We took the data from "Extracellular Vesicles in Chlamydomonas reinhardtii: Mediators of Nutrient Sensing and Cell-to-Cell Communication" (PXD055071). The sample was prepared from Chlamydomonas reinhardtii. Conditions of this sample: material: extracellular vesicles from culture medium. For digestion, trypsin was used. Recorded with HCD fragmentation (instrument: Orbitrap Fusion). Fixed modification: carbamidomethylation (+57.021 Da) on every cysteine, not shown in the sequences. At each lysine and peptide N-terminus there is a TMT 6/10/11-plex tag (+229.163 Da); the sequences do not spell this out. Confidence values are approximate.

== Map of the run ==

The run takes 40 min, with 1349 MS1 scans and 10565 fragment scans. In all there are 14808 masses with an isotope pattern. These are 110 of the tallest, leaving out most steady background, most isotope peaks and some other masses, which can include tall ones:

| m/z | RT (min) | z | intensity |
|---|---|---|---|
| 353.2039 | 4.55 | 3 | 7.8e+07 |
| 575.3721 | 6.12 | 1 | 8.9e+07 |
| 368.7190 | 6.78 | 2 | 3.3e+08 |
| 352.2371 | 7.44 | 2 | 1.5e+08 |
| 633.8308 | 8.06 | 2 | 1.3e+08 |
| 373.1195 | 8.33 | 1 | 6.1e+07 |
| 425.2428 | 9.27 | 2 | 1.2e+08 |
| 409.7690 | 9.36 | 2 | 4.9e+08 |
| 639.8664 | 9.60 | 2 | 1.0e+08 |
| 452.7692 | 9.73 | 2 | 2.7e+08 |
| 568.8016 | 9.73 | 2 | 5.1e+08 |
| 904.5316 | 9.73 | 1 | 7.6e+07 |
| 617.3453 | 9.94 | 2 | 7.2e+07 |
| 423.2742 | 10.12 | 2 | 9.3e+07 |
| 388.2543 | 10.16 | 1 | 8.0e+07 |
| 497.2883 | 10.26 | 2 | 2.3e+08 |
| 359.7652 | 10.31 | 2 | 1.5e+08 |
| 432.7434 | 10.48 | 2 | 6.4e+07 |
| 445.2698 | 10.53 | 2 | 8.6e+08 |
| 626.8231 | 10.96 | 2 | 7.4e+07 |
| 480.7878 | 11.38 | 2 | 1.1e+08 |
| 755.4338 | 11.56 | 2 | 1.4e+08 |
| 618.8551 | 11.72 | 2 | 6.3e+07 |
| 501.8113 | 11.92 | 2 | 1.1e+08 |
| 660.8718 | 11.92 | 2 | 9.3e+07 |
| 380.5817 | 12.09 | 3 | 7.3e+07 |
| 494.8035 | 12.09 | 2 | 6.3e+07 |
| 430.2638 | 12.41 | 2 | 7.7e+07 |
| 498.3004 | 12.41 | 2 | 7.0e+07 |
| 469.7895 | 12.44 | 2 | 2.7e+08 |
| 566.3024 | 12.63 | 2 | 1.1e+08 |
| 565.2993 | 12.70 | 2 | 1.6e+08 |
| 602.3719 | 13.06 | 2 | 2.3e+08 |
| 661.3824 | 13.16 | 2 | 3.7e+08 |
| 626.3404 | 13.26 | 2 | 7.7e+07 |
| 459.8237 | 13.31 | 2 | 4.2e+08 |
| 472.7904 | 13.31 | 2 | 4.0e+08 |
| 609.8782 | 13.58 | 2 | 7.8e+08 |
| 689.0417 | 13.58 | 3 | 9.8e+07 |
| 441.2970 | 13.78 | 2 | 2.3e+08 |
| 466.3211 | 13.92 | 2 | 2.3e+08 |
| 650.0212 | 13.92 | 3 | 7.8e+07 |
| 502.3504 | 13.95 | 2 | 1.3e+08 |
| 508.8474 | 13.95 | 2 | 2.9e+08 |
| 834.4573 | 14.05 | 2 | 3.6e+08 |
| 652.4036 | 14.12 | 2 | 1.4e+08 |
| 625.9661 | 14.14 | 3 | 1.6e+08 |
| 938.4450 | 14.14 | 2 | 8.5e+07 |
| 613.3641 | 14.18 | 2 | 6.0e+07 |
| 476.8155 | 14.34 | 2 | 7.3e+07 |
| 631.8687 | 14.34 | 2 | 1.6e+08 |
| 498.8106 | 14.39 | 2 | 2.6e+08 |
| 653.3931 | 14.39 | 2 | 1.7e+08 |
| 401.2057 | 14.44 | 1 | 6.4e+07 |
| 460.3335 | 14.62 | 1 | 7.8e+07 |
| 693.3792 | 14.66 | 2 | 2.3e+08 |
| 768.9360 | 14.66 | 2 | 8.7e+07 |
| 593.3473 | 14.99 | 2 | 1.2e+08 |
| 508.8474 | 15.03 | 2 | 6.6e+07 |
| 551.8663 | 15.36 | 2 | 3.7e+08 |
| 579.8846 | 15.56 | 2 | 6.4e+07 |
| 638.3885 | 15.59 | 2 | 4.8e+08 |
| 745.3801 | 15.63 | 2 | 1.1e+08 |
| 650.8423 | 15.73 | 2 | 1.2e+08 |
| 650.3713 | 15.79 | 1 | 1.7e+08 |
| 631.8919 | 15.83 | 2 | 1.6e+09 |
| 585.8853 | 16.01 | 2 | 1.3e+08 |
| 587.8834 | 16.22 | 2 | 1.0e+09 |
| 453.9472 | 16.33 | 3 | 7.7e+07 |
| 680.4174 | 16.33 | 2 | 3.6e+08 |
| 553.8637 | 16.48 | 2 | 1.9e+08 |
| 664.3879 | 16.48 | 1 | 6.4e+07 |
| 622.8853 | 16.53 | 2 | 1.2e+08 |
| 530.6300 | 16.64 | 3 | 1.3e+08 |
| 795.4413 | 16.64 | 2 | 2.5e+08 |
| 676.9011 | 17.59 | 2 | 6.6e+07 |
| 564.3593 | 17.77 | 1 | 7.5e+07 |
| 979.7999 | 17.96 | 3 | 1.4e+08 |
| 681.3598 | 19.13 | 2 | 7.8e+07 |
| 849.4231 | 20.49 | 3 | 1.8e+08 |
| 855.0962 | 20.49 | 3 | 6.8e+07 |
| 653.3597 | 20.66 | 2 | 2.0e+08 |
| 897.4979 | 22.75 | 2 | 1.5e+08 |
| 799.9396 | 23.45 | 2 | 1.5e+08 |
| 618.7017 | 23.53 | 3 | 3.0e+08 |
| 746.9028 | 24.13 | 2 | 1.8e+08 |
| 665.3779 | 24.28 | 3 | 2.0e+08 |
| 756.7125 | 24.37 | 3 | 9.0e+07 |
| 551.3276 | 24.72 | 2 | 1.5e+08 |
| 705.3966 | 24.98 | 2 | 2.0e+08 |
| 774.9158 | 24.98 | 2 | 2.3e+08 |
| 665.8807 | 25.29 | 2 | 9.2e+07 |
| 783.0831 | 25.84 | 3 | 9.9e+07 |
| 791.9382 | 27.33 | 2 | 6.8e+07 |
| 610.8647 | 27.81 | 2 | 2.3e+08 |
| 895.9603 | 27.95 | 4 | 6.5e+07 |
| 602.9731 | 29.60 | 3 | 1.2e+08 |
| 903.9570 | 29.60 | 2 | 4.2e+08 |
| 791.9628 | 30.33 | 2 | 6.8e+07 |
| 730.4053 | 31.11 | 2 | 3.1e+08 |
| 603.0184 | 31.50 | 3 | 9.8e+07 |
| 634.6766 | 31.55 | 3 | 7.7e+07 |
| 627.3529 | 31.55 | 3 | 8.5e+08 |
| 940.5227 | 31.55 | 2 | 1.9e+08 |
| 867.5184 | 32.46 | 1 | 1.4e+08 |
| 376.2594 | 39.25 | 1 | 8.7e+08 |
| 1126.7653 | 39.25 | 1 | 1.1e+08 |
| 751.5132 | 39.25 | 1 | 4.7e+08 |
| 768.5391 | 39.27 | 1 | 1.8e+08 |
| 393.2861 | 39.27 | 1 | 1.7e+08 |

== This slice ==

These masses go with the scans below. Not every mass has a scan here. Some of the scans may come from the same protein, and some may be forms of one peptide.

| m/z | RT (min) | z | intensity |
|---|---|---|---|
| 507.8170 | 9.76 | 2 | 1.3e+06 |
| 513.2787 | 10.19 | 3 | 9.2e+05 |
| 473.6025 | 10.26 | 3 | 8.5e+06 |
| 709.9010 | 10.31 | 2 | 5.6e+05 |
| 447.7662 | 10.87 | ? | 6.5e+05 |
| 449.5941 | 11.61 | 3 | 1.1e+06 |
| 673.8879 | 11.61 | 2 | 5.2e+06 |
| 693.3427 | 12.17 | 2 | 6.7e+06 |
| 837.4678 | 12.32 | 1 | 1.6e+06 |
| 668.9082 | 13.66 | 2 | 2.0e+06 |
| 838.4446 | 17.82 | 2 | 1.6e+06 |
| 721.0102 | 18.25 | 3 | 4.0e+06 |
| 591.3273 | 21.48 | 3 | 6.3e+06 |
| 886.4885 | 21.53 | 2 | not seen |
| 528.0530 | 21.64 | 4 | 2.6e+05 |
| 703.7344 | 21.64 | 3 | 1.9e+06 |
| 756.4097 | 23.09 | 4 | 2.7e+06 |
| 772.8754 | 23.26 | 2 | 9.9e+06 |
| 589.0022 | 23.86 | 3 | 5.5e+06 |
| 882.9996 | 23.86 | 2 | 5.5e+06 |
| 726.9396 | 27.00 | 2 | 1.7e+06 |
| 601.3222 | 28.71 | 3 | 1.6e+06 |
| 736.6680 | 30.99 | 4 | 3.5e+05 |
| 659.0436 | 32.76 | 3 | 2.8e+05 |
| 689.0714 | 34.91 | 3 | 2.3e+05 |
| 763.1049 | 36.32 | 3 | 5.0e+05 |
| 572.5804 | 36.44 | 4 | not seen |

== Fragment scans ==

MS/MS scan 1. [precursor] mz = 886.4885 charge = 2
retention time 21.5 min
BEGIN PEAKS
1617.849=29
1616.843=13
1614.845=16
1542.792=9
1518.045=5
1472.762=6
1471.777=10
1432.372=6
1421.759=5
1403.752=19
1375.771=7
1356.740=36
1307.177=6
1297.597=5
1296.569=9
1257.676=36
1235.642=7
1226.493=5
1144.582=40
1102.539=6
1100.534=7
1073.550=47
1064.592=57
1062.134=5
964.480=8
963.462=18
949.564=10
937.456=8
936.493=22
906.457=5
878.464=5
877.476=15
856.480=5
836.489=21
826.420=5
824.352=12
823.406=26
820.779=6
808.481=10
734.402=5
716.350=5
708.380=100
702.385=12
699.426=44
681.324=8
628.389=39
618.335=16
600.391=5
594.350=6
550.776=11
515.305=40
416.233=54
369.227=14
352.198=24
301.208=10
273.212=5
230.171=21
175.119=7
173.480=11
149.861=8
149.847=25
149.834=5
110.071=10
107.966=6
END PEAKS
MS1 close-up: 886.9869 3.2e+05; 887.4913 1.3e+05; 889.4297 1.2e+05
Leading candidate: ADVLAHIDGGGPAPPR, probability 99%
Ions assigned:
708.38: y8
1064.59: b8
416.23: b2
1073.55: y11
699.43: b5
1144.58: y12
515.31: b3
628.39: b4
1257.68: y13
1356.74: y14
823.41: y9
352.20: y3-NH3
936.49: y10
230.17: cleaved tag
836.49: b6
1403.75: b13
618.34: b11++
877.48: precursor-H2O++
369.23: y3
702.39: b13++
110.07: Imm-H
301.21: b1
1471.78: y15
949.56: b7
175.12: y1
273.21: a1
600.39: a4

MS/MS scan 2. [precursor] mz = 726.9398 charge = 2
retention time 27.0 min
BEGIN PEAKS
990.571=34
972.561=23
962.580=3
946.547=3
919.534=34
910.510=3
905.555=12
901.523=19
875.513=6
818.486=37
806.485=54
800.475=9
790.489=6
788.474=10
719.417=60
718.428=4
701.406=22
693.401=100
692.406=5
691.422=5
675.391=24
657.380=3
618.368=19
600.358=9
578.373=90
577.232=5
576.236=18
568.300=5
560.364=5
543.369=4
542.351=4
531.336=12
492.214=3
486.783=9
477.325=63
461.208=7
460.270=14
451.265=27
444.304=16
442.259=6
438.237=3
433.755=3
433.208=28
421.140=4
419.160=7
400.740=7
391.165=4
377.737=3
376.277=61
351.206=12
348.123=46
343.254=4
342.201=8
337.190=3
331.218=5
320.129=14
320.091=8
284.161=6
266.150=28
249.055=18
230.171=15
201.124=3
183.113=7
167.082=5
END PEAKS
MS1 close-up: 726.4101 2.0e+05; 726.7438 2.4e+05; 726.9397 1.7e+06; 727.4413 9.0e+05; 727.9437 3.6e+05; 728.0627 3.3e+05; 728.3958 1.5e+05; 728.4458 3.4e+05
Leading candidate: LTVYEELK, probability 90%
Ions assigned:
376.28: y1
444.30: b2
230.17: cleaved tag
543.37: b3
343.25: b1
718.43: precursor-NH3++
910.51: y5

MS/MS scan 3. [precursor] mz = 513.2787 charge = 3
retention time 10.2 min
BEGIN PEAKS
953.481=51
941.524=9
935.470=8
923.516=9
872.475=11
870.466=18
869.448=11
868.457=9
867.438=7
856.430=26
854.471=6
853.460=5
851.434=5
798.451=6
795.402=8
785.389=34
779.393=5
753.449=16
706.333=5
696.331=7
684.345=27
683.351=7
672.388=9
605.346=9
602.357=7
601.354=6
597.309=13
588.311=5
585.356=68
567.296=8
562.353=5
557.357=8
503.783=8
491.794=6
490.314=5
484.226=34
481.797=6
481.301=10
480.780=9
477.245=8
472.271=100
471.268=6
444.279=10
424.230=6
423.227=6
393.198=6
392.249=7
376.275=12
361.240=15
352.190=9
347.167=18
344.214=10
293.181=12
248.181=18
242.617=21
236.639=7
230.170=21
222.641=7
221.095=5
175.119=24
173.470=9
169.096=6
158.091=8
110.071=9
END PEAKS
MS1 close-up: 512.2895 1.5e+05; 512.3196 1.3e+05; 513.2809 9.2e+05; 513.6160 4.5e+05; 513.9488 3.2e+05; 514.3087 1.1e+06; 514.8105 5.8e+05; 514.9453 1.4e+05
Leading candidate: NQLPATSIHGDR, probability 90%
Ions assigned:
472.27: b2
585.36: b3
953.48: y9
484.23: y4
785.39: y7
684.35: y6
856.43: y8
175.12: y1
230.17: cleaved tag
242.62: y4++
347.17: y3
753.45: b5
597.31: y5
444.28: a2
344.21: b1
941.52: b7
110.07: Imm-H
923.52: b7-H2O
477.25: y9++
557.36: a3
158.09: y1-NH3
935.47: y9-H2O
393.20: y7++
169.10: int. PA

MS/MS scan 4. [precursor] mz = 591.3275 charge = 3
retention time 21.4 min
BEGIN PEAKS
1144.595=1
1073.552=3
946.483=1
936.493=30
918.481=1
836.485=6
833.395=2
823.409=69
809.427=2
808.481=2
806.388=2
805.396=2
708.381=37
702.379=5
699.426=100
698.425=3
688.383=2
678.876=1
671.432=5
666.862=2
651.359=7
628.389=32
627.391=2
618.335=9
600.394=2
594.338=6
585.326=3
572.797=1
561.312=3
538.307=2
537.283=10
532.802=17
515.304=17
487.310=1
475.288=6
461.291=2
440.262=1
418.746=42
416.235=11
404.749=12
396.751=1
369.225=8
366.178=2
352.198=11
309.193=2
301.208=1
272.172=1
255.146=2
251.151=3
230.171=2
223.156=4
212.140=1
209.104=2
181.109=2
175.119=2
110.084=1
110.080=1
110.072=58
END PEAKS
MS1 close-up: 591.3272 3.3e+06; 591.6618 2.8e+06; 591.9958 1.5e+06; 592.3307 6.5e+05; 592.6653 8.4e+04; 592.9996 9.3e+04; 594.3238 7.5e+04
Same neutral mass as scan 1, in a different charge state and at about the same time. Shared peaks include scan 1's b13++, y1, y3, y8, y9, y10, y11 and y12.
Leading candidate: ADVLAHIDGGGPAPPR, probability 99%
Ions assigned:
699.43: b5
823.41: y9
110.07: Imm-H
418.75: b6++
708.38: y8
628.39: b4
936.49: y10
532.80: b8++
515.30: b3
416.24: b2
352.20: y3-NH3
537.28: y11++
618.34: b11++
369.23: y3
651.36: y7
475.29: b7++
594.34: y6
836.49: b6
702.38: b13++
671.43: a5
223.16: int. HI-CO
585.33: precursor-H2O+++
1073.55: y11
251.15: int. HI
561.31: b9++
666.86: b12++
175.12: y1
600.39: a4
209.10: int. AH
366.18: int. HID
806.39: y9-NH3
181.11: int. AH-CO
255.15: y2-NH3
230.17: cleaved tag
805.40: y9-H2O
272.17: y2
487.31: a3
572.80: y12++
678.88: y14++
1144.60: y12
918.48: y10-H2O
301.21: b1
440.26: y4

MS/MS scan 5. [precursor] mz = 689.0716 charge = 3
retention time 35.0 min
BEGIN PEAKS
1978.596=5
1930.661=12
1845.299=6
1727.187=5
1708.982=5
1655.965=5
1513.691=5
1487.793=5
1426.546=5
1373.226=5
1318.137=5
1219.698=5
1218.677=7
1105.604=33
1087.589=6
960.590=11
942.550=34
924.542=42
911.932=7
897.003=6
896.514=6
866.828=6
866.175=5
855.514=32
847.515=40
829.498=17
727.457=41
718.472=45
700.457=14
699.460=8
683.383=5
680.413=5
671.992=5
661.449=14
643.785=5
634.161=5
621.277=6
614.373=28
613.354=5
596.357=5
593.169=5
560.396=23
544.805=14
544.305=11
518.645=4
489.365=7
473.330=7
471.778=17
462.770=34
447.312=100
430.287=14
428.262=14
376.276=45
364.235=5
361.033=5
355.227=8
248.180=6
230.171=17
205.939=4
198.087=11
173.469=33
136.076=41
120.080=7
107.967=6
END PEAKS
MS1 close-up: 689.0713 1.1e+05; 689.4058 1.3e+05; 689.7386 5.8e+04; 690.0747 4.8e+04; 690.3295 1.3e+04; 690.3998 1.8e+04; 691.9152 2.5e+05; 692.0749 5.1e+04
Leading candidate: SLPSIQSYIEGTIAK, probability 99%
Ions assigned:
447.31: y2
718.47: y5
376.28: y1
924.54: b7-H2O
727.46: b5
136.08: Imm-Y
847.52: y6
942.55: b7
1105.60: b8
855.51: b6
614.37: b4
560.40: y3
829.50: y6-H2O
230.17: cleaved tag
430.29: b2
661.45: y4
700.46: y5-H2O
960.59: y7
699.46: a5
1218.68: b9
1087.59: b8-H2O
596.36: b4-H2O
1487.79: b12-H2O
683.38: precursor-NH3+++

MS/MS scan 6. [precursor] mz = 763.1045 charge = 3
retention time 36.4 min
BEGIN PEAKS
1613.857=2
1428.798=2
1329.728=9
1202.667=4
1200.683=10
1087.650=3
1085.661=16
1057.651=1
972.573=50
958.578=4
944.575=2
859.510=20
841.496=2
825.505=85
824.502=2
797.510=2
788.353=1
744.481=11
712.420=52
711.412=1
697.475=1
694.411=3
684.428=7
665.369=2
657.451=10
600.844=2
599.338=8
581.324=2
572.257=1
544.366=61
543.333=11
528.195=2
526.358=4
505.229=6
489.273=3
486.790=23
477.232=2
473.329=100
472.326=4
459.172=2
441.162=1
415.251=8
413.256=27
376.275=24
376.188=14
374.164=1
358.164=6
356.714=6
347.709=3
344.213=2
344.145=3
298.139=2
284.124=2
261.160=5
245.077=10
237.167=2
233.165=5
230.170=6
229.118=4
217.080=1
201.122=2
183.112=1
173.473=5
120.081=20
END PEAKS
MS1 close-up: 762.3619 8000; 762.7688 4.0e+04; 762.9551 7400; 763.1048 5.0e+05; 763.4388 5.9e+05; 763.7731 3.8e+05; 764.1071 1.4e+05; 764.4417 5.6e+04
Leading candidate: NAPSIIFIDEVDSIAPK, probability 99%
Ions assigned:
473.33: y2
825.51: b6
544.37: y3
712.42: b5
972.57: b7
376.28: y1
859.51: y6
120.08: Imm-F
1085.66: b8
376.19: int. FID
744.48: y5
1200.68: b9
657.45: y4
245.08: int. DE
1329.73: b10
599.34: b4
415.25: b2
684.43: a5
505.23: int. FIDE
230.17: cleaved tag
358.16: int. IDE
261.16: int. IF
233.17: int. IF-CO
526.36: y3-H2O
958.58: y7
229.12: int. ID
489.27: int. IFID
344.15: int. DEV
694.41: b5-H2O
581.32: b4-H2O
459.17: int. DEVD
797.51: a6
944.58: a7
1428.80: b11
237.17: y2++
344.21: b1
841.50: y6-H2O
201.12: int. SI
183.11: int. SI-H2O
217.08: int. DE-CO

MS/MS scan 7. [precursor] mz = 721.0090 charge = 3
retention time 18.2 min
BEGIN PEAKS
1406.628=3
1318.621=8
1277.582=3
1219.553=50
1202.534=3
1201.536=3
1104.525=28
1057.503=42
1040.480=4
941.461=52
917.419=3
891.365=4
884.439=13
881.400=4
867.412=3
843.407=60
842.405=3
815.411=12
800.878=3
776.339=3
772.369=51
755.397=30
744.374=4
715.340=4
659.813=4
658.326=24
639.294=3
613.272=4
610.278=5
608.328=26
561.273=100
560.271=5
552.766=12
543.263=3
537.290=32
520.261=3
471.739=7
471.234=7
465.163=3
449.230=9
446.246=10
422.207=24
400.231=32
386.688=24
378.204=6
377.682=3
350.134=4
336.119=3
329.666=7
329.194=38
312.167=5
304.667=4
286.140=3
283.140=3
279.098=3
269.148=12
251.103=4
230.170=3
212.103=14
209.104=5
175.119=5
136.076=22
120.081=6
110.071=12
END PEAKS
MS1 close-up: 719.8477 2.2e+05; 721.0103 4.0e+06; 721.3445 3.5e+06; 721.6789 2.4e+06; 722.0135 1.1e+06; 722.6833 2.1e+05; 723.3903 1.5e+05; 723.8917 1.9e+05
Leading candidate: TDDPNAVDYGEFAHAPGR, probability 99%
Ions assigned:
561.27: b3
843.41: b6
941.46: y9
772.37: b5
1219.55: y11
1057.50: b8
329.19: y3
400.23: y4
537.29: y5
755.40: y7
1104.53: y10
608.33: y6
658.33: b4
136.08: Imm-Y
212.10: int. PN
884.44: y8
269.15: y5++
552.77: y10++
815.41: a6
110.07: Imm-H
446.25: b2
1318.62: y12
471.74: y9++ iso1
471.23: y9++
378.20: y7++
120.08: Imm-F
175.12: y1
610.28: y11++
312.17: y3-NH3
209.10: int. AH
251.10: int. DY-CO
881.40: b14++
744.37: a5
715.34: precursor-NH3+++
304.67: y6++
659.81: y12++
1040.48: b8-NH3
350.13: int. YGE
1406.63: b11
279.10: int. DY
286.14: int. AVD
1202.53: y11-H2O iso1
336.12: int. DYG
543.26: b3-H2O
800.88: y15++
283.14: int. PNA
1277.58: b10
867.41: y8-NH3
1201.54: y11-H2O
230.17: cleaved tag
465.16: int. DYGE
520.26: y5-NH3

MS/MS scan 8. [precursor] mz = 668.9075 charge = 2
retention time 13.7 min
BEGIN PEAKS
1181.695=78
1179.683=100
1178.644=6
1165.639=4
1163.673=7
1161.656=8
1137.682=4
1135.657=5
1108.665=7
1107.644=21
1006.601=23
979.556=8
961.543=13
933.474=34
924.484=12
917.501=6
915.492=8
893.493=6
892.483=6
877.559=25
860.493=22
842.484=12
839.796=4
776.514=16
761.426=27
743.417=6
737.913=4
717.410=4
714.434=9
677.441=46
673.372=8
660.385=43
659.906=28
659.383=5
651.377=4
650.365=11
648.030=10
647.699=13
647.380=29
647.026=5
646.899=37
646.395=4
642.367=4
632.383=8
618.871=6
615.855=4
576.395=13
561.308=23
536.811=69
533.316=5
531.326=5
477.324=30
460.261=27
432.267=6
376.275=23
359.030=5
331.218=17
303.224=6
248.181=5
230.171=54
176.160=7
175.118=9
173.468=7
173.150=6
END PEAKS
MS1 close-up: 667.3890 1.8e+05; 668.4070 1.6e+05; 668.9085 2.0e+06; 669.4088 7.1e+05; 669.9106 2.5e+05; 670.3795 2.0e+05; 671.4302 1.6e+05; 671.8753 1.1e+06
Leading candidate: TETVTVTK, probability 99%
Ions assigned:
230.17: cleaved tag
677.44: y4
477.32: y2
659.91: precursor-H2O++
761.43: b5
460.26: b2
877.56: y6
376.28: y1
1006.60: y7
561.31: b3
860.49: b6
331.22: b1
776.51: y5
576.40: y3
961.54: b7
842.48: b6-H2O
743.42: b5-H2O
432.27: a2
303.22: a1
533.32: a3
642.37: b4-H2O

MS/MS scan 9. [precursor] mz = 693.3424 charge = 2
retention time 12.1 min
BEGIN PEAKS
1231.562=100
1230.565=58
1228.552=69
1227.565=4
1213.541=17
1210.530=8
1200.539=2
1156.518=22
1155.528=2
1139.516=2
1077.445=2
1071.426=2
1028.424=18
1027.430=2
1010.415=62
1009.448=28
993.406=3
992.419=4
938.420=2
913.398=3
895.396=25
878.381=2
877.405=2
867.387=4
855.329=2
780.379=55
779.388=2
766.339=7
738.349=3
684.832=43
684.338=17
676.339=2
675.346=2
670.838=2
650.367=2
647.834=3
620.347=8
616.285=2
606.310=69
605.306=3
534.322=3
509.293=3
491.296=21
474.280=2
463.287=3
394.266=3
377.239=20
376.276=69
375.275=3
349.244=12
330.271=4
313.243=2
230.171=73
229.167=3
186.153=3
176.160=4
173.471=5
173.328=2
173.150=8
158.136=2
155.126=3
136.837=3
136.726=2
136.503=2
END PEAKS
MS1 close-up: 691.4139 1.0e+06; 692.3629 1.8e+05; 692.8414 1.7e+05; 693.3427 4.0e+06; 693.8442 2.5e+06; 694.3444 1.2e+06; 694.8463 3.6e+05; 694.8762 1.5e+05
Leading candidate: FNDCEDK, probability 75%
Ions assigned:
230.17: cleaved tag
376.28: y1
606.31: b3
1010.42: b6
780.38: y4
684.83: precursor-NH3++
1009.45: y6
377.24: b1
684.34: precursor-H2O++
349.24: a1
620.35: y3
766.34: b4
992.42: y6-NH3
463.29: a2
738.35: a4
878.38: y5-NH3
474.28: y2-NH3

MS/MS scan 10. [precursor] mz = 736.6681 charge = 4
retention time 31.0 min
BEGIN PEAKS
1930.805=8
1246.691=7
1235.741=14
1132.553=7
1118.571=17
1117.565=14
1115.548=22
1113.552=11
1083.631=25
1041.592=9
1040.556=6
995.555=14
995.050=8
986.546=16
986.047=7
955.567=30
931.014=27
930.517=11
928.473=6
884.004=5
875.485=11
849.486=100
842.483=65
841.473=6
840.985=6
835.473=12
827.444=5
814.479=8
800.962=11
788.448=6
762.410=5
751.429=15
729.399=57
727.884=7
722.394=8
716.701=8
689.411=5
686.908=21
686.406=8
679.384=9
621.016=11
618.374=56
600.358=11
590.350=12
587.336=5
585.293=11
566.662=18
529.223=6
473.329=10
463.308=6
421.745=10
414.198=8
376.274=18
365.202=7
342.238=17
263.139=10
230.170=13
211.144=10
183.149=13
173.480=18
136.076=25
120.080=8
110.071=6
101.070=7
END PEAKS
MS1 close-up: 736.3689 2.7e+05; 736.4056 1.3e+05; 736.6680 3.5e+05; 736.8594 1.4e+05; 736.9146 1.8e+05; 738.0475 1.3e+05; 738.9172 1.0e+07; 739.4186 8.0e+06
Leading candidate: ELQELIQYPVEHPEKFEK, probability 99%
Ions assigned:
849.49: y10++
842.48: b5
729.40: b4
618.37: y6++
955.57: b6
931.01: y11++
1083.63: b7
136.08: Imm-Y
686.91: y7++
376.27: y1
566.66: y10+++
986.55: y12-NH3++
751.43: y8++
1235.74: y6
995.56: y12++ iso1
230.17: cleaved tag
800.96: y9++
621.02: y11+++
600.36: b3
995.05: y12++
120.08: Imm-F
1246.69: b8
101.07: Imm-Q
986.05: y12-H2O++
840.99: y10-NH3++
110.07: Imm-H

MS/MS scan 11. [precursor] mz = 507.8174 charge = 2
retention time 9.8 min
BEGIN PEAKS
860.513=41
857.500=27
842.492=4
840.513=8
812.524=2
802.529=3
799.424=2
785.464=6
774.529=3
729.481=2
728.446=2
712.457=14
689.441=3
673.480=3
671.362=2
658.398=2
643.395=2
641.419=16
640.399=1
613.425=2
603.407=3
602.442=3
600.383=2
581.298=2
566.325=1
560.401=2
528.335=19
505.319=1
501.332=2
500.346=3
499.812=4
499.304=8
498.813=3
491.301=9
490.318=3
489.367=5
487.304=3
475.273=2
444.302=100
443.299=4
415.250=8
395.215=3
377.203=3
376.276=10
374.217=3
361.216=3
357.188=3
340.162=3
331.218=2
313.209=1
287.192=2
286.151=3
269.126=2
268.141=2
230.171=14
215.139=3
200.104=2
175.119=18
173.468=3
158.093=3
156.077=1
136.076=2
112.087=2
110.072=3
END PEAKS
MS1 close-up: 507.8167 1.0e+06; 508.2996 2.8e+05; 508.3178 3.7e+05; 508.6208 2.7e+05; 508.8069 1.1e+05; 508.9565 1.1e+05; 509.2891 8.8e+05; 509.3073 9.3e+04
Leading candidate: GQIIAQR, probability 90%
Ions assigned:
528.34: b3
175.12: y1
641.42: b4
230.17: cleaved tag
712.46: b5
499.30: precursor-NH3++
840.51: b6
415.25: b2
487.30: y4
286.15: y2-NH3
158.09: y1-NH3
357.19: y3-NH3
500.35: a3
498.81: precursor-H2O++
374.22: y3
600.38: y5
812.52: a6
287.19: b1
728.45: y6
112.09: Imm-R-NH3
613.43: a4

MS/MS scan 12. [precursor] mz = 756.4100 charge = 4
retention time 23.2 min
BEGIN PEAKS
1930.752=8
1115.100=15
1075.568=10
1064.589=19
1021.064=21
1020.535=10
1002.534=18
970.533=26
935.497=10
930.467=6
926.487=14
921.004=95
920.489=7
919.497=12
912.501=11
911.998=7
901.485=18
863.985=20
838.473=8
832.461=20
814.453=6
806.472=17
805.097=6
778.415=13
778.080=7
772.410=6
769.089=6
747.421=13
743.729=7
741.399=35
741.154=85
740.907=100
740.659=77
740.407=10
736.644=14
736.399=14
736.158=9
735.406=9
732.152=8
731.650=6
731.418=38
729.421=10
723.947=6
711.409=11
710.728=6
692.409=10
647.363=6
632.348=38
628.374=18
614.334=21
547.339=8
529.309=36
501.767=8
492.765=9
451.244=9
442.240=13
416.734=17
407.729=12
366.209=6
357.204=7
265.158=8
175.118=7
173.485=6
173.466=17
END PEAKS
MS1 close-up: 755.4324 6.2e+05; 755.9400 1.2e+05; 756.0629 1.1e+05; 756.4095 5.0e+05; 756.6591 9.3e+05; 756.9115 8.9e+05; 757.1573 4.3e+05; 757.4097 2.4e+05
Leading candidate: no confident match

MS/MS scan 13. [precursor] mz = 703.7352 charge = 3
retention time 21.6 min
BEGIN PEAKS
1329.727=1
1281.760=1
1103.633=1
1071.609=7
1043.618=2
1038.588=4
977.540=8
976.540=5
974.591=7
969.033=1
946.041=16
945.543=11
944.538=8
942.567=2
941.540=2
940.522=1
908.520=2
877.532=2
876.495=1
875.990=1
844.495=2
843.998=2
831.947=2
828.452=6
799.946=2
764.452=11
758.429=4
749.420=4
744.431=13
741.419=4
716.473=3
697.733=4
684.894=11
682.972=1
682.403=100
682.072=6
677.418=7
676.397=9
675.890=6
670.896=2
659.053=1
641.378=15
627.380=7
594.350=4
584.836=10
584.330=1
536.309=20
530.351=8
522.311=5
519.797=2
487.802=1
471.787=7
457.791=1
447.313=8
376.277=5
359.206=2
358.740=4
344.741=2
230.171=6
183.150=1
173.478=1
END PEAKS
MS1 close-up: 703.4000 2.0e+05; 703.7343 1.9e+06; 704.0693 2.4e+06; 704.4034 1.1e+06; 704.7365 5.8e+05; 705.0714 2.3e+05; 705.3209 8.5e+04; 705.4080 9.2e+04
Leading candidate: EKPEEPLSFM[Oxidation]AK, probability 99%
Ions assigned:
682.40: precursor-CH4SO+++
536.31: b5++
641.38: b7++
684.89: b8++
764.45: y5-CH4SO
584.84: b6++
676.40: b8-H2O++ iso1
447.31: y2
530.35: y3-CH4SO
471.79: b4++
677.42: y4-CH4SO
1071.61: b5
974.59: y7-CH4SO
828.45: y5
230.17: cleaved tag
675.89: b8-H2O++
376.28: y1
594.35: y3
741.42: y4
358.74: b2++
1038.59: y7
758.43: b9++
749.42: b9-H2O++
697.73: precursor-H2O+++
716.47: b2
519.80: y7++
942.57: b4
877.53: y6-CH4SO
831.95: b10++
844.50: y11-CH4SO++ iso1
844.00: y11-CH4SO++
1043.62: a5
941.54: y6
876.50: y11++ iso1
1329.73: y10-CH4SO
1281.76: b7
1103.63: y8-CH4SO
487.80: y7-CH4SO++
875.99: y11++
584.33: y11+++

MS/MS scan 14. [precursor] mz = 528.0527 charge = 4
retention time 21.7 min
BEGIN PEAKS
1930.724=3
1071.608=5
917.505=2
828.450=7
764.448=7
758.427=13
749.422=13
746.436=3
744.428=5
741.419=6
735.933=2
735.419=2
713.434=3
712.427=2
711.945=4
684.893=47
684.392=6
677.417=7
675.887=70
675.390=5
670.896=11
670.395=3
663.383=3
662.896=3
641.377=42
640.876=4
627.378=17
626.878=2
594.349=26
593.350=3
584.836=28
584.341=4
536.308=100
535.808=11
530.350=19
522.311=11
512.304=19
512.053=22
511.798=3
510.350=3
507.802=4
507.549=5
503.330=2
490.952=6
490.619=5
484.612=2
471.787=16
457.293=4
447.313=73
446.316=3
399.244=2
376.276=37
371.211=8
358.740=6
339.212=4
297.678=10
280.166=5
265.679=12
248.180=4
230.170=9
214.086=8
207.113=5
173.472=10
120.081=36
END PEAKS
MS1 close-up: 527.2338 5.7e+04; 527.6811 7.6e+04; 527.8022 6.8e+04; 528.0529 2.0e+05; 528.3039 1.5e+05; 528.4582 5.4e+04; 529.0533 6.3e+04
Same neutral mass as scan 13, at another charge and at about the same time. Recurring here: scan 13's b7++, b8++, b9++, y1, y2, y3, y4 and y5.
Leading candidate: EKPEEPLSFM[Oxidation]AK, probability 99%
Ions assigned:
536.31: b5++
447.31: y2
675.89: b8-H2O++
684.89: b8++
641.38: b7++
376.28: y1
120.08: Imm-F
584.84: b6++
594.35: y3
512.05: precursor-CH4SO++++
530.35: y3-CH4SO
512.30: precursor-CH4SO++++ iso1
471.79: b4++
758.43: b9++
749.42: b9-H2O++
265.68: y3-CH4SO++
297.68: y3++
230.17: cleaved tag
371.21: y4++
828.45: y5
677.42: y4-CH4SO
764.45: y5-CH4SO
358.74: b2++
741.42: y4
1071.61: b5
339.21: y4-CH4SO++

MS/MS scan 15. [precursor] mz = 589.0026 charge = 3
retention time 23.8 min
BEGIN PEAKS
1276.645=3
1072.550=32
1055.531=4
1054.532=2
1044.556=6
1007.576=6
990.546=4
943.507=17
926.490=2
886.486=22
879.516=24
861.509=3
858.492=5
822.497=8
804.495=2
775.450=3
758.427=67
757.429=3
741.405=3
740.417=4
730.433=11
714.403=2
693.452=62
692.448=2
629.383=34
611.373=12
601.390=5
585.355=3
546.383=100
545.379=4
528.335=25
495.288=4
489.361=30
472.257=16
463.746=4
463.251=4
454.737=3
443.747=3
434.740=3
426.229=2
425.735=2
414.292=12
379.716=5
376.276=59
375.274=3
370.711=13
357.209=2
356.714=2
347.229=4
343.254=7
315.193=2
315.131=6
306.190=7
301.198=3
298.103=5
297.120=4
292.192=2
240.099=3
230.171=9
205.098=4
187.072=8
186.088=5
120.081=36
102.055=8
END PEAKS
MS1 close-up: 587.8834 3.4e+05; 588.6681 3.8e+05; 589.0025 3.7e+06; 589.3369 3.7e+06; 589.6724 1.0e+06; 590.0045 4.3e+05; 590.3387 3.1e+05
Leading candidate: LANTEQGEFGLK, probability 99%
Ions assigned:
546.38: y3
758.43: b5
693.45: y4
376.28: y1
120.08: Imm-F
629.38: b4
1072.55: b8
489.36: y2
528.34: b3
879.52: y6
886.49: b6
943.51: b7
611.37: b4-H2O
414.29: b2
730.43: a5
230.17: cleaved tag
822.50: y5
102.06: Imm-E
187.07: int. GE
343.25: b1
315.13: int. EQG
1007.58: y7
1044.56: a8
601.39: a4
186.09: int. AN
858.49: a6
1055.53: b8-NH3
347.23: y4++
297.12: int. EQG-H2O
205.10: int. FG
495.29: y7-H2O++
990.55: y7-NH3
740.42: b5-H2O
1276.65: b10
741.41: b5-NH3
861.51: y6-H2O
1054.53: b8-H2O

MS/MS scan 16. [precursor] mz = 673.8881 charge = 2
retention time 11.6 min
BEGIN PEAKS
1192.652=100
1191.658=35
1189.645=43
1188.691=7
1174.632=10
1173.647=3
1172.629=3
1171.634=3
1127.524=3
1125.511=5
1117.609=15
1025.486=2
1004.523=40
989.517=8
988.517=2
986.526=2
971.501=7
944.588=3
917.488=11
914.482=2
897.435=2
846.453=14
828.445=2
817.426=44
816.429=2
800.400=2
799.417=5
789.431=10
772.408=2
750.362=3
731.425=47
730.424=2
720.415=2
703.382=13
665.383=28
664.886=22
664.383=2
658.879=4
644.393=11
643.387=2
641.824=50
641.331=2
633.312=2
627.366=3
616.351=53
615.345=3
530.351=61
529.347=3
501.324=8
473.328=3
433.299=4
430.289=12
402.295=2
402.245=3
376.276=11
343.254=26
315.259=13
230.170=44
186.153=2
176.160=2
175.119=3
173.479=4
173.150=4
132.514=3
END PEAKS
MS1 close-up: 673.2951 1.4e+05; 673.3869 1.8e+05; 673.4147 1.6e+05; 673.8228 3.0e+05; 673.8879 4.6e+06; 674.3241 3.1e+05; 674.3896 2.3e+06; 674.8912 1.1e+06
Leading candidate: LSADSNPGK, probability 99%
Ions assigned:
530.35: y3
616.35: b4
731.43: y5
817.43: b6
230.17: cleaved tag
1004.52: y8
665.38: precursor-H2O++ iso1
343.25: b1
664.89: precursor-H2O++
846.45: y6
315.26: a1
703.38: b5
430.29: b2
917.49: y7
376.28: y1
644.39: y4
789.43: a6
501.32: b3
971.50: b8
799.42: b6-H2O
433.30: y2
627.37: y4-NH3
473.33: a3
800.40: b6-NH3
914.48: b7
402.30: a2
828.45: y6-H2O

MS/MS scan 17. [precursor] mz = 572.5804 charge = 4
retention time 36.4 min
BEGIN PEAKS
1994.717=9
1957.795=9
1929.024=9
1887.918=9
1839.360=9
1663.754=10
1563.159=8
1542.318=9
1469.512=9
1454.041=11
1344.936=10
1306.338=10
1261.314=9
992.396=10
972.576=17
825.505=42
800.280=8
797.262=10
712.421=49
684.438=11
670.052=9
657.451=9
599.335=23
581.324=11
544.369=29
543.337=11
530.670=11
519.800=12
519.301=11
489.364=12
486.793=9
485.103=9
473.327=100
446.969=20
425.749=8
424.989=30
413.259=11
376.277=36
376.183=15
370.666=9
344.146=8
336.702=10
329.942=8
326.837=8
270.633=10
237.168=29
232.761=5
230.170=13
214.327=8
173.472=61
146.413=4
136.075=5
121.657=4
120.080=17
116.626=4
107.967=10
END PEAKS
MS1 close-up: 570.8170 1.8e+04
The same neutral mass as scan 6, at another charge and at about the same time. Recurring here: that scan's b5, b6, b7, y1, y2, y2++, y3 and y4.
Leading candidate: NAPSIIFIDEVDSIAPK, probability 99%
Ions assigned:
473.33: y2
712.42: b5
825.51: b6
376.28: y1
544.37: y3
237.17: y2++
599.34: b4
120.08: Imm-F
972.58: b7
230.17: cleaved tag
581.32: b4-H2O
657.45: y4
344.15: int. DEV

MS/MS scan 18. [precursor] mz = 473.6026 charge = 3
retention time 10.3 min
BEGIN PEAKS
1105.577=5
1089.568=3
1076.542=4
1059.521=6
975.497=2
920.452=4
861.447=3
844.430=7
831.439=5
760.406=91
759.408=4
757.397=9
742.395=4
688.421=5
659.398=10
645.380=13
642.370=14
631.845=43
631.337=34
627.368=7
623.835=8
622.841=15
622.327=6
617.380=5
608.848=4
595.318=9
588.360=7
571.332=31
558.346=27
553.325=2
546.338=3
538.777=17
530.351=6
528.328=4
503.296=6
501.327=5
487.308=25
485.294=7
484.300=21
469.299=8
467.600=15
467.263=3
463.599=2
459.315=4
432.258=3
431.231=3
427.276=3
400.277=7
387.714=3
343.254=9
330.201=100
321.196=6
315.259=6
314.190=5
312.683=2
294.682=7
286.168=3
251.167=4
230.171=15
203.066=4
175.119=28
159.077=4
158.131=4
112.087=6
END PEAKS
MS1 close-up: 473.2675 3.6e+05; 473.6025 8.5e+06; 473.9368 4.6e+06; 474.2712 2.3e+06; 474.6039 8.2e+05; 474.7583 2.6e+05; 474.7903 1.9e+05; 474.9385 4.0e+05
Leading candidate: LTGSGDRQISR, probability 99%
Ions assigned:
330.20: y5++
760.41: b6
175.12: y1
538.78: y10++
622.84: b10++
467.60: precursor-H2O+++
230.17: cleaved tag
642.37: y5-NH3
645.38: b5
659.40: y5
757.40: y6-NH3
343.25: b1
588.36: b4
627.37: b5-H2O
1059.52: y10-NH3
112.09: Imm-R-NH3
503.30: y4
315.26: a1
321.20: y5-H2O++
831.44: y7
501.33: b3
617.38: a5
159.08: int. TG
742.40: b6-H2O
1076.54: y10
387.71: y6++
975.50: y9

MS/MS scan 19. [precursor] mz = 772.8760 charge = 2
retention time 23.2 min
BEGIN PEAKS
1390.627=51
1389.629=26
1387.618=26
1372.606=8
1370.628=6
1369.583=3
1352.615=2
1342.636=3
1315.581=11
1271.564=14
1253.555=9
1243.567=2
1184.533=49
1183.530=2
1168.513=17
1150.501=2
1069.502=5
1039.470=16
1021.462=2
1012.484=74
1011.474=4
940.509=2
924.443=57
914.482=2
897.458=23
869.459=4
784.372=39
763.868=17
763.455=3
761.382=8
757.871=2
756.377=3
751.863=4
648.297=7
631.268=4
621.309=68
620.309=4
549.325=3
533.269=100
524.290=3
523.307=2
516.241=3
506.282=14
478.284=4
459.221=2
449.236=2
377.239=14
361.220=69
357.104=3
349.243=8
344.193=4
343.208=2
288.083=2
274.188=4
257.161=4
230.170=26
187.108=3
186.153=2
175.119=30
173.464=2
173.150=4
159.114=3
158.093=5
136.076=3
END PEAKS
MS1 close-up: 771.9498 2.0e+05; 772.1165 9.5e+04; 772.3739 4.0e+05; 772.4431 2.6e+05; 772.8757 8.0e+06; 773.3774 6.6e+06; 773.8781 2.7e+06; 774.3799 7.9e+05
Leading candidate: FEDYIDGDSVR, probability 99%
Ions assigned:
533.27: y5
1012.48: b6
361.22: y3
621.31: b3
924.44: y8
1184.53: b8
784.37: b4
175.12: y1
230.17: cleaved tag
897.46: b5
1168.51: y10
763.87: precursor-H2O++
1039.47: y9
506.28: b2
377.24: b1
1271.56: b9
1253.56: b9-H2O
761.38: y7
349.24: a1
648.30: y6
1370.63: b10
1069.50: b7
158.09: y1-NH3
478.28: a2
274.19: y2
344.19: y3-NH3
257.16: y2-NH3
631.27: y6-NH3
869.46: a5
187.11: int. SV
516.24: y5-NH3
756.38: a4
1342.64: a10
159.11: int. SV-CO
136.08: Imm-Y
288.08: int. DGD
1021.46: y9-H2O
1150.50: y10-H2O
1243.57: a9
1352.62: b10-H2O
343.21: y3-H2O
459.22: y4-NH3

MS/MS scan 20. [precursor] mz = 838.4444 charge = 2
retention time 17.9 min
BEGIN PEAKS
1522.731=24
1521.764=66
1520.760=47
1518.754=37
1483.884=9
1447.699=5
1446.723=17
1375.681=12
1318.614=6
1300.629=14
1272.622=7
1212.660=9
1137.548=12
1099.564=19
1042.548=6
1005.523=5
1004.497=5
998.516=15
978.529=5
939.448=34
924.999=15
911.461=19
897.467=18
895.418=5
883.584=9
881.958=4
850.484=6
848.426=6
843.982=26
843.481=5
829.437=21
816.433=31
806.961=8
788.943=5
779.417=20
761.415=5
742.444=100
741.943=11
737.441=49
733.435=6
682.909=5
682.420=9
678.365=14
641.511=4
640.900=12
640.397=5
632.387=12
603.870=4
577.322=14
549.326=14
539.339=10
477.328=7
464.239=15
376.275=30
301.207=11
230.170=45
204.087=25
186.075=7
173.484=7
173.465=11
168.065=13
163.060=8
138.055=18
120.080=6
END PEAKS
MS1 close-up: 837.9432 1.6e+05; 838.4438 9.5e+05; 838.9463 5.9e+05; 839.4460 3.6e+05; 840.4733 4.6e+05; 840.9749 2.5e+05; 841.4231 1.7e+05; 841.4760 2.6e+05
Leading candidate: AM[Dioxidation]LTTCPTYK, probability 90%
Ions assigned:
737.44: y4
230.17: cleaved tag
939.45: b6
376.28: y1
829.44: precursor-H2O++
779.42: b5
1099.56: y7
897.47: y5
998.52: y6
464.24: b2
678.37: b4
577.32: b3
549.33: a3
1137.55: b8
1375.68: y9
301.21: b1
539.34: y2
1212.66: y8
761.42: b5-H2O

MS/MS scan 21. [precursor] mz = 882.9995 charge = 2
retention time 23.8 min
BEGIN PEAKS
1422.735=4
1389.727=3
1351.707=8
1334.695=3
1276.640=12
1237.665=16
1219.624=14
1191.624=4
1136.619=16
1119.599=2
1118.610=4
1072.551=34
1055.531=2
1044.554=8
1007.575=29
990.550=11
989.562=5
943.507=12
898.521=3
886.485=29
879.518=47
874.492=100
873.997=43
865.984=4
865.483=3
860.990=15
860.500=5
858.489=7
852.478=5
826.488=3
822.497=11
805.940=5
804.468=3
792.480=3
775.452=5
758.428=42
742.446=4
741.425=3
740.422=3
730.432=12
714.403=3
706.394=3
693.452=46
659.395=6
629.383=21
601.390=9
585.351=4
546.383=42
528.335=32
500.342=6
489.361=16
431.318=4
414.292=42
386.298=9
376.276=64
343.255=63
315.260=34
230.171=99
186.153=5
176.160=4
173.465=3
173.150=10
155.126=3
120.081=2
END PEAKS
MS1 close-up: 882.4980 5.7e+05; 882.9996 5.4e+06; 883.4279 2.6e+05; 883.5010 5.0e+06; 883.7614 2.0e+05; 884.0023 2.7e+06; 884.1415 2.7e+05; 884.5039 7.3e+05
Same neutral mass as scan 15, in a different charge state and at about the same time. Recurring here: scan 15's b10, y1, y2, y3, y4, y5, y6 and y7.
Leading candidate: LANTEQGEFGLK, probability 99%
Ions assigned:
874.49: precursor-NH3++
230.17: cleaved tag
376.28: y1
343.26: b1
879.52: y6
693.45: y4
874.00: precursor-H2O++
758.43: b5
546.38: y3
414.29: b2
315.26: a1
1072.55: b8
528.34: b3
1007.58: y7
886.49: b6
629.38: b4
1136.62: y8
489.36: y2
1237.67: y9
1219.62: b9
943.51: b7
730.43: a5
1276.64: b10
990.55: y7-NH3
822.50: y5
601.39: a4
386.30: a2
1044.55: a8
1351.71: y10
858.49: a6
500.34: a3
989.56: y7-H2O
1118.61: y8-H2O
1191.62: a9
1422.74: y11
1389.73: b11
740.42: b5-H2O
1119.60: y8-NH3
1055.53: b8-NH3
120.08: Imm-F

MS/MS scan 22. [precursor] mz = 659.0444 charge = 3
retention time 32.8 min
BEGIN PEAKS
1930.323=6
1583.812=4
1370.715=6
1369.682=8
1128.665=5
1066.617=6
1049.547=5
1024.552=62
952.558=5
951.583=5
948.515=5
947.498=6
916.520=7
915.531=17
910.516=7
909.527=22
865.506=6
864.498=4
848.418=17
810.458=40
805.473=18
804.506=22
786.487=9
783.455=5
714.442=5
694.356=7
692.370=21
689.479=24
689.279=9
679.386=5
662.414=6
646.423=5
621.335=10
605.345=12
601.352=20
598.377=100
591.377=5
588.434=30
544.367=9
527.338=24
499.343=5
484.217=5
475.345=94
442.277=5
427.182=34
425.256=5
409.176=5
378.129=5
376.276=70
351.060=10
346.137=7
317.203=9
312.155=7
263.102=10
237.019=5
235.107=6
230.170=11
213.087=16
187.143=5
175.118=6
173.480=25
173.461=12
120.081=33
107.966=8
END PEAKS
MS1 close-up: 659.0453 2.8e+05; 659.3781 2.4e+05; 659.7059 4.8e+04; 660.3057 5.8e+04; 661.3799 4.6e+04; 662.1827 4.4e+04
Leading candidate: SPIAPDVDFDTLVK, probability 99%
Ions assigned:
598.38: b4
475.35: y2
376.28: y1
1024.55: b8
810.46: b6
427.18: int. PDVD
120.08: Imm-F
588.43: y3
689.48: y4
527.34: b3
804.51: y5
909.53: b7
213.09: int. PD
230.17: cleaved tag
263.10: int. DF
317.20: b1
786.49: y5-H2O
689.28: int. PDVDFD
1369.68: b11-H2O
312.16: int. PDV
235.11: int. DF-CO
951.58: y6
499.34: a3
378.13: int. DFD

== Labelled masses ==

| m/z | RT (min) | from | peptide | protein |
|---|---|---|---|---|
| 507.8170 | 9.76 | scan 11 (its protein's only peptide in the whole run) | GQIIAQR | LMBR1-like membrane protein (A0A2K3E688) (rests on one peptide) |
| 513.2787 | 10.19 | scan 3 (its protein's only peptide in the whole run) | NQLPATSIHGDR | RNA helicase (A0A2K3D9L7) (rests on one peptide) |
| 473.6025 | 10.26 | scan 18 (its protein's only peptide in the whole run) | LTGSGDRQISR | Uncharacterized protein (A0A2K3CU23) (rests on one peptide) |
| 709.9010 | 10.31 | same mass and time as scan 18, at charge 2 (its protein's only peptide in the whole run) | LTGSGDRQISR | Uncharacterized protein (A0A2K3CU23) (rests on one peptide) |
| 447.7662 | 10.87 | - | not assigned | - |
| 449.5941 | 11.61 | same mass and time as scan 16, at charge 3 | LSADSNPGK | Pherophorin domain-containing protein (A8IA98) |
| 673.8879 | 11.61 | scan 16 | LSADSNPGK | Pherophorin domain-containing protein (A8IA98) |
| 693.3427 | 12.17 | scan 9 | FNDCEDK (uncertain) | Amine oxidase (A0A2K3CZT6), if the peptide is right |
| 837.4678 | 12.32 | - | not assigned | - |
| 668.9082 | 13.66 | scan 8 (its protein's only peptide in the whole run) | TETVTVTK | Hydroxyproline O-arabinosyltransferase-like domain-containing protein (A8JB80) (rests on one peptide) |
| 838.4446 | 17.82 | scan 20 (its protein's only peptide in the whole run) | AM[Dioxidation]LTTCPTYK | Uncharacterized protein (A0A2K3D7U0) (rests on one peptide) |
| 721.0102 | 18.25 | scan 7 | TDDPNAVDYGEFAHAPGR | Dynamin-related GTPase (A0A2K3DS62) |
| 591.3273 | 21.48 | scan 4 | ADVLAHIDGGGPAPPR | Amine oxidase (A0A2K3CZT6) |
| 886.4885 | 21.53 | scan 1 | ADVLAHIDGGGPAPPR | Amine oxidase (A0A2K3CZT6) |
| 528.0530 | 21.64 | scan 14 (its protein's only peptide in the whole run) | EKPEEPLSFM[Oxidation]AK | phosphopyruvate hydratase (A8JH98) (rests on one peptide) |
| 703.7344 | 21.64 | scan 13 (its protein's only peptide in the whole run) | EKPEEPLSFM[Oxidation]AK | phosphopyruvate hydratase (A8JH98) (rests on one peptide) |
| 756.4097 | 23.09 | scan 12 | not assigned | - |
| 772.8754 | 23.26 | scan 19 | FEDYIDGDSVR | Amine oxidase (A0A2K3CZT6) |
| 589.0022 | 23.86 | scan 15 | LANTEQGEFGLK | Pherophorin domain-containing protein (A8IA98) |
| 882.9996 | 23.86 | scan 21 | LANTEQGEFGLK | Pherophorin domain-containing protein (A8IA98) |
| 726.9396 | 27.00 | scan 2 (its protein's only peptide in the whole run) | LTVYEELK | Uncharacterized protein (A8JBB0) (rests on one peptide) |
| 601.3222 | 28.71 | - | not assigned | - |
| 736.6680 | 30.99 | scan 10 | ELQELIQYPVEHPEKFEK | Uncharacterized protein (A8HW56) |
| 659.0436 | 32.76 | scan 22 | SPIAPDVDFDTLVK | Uncharacterized protein (A8HW56) |
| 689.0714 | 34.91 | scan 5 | SLPSIQSYIEGTIAK | Dynamin-related GTPase (A0A2K3DS62) |
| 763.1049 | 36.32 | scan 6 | NAPSIIFIDEVDSIAPK | Uncharacterized protein (A8HW56) |
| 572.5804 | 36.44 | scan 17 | NAPSIIFIDEVDSIAPK | Uncharacterized protein (A8HW56) |

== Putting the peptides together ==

- Scans 1, 4 and 19: 2 peptides of Amine oxidase (CHLRE_13g572750v5, A0A2K3CZT6). These scans cover residues 122-137 and 757-767 of its 869 residues. Scan 9 may belong here too.
- Scans 5 and 7: 2 peptides of Dynamin-related GTPase (CHLRE_05g245950v5, A0A2K3DS62). These scans cover residues 78-95 and 300-314 of its 628 residues.
- Scans 6, 10, 17 and 22: 3 peptides of Uncharacterized protein (CHLRE_06g269950v5, A8HW56). These scans cover residues 303-319, 495-512 and 671-684 of its 817 residues.
- Scans 15, 16 and 21: 2 peptides of Pherophorin domain-containing protein (CHLRE_02g077550v5, A8IA98). These scans cover residues 140-151 and 349-357 of its 825 residues.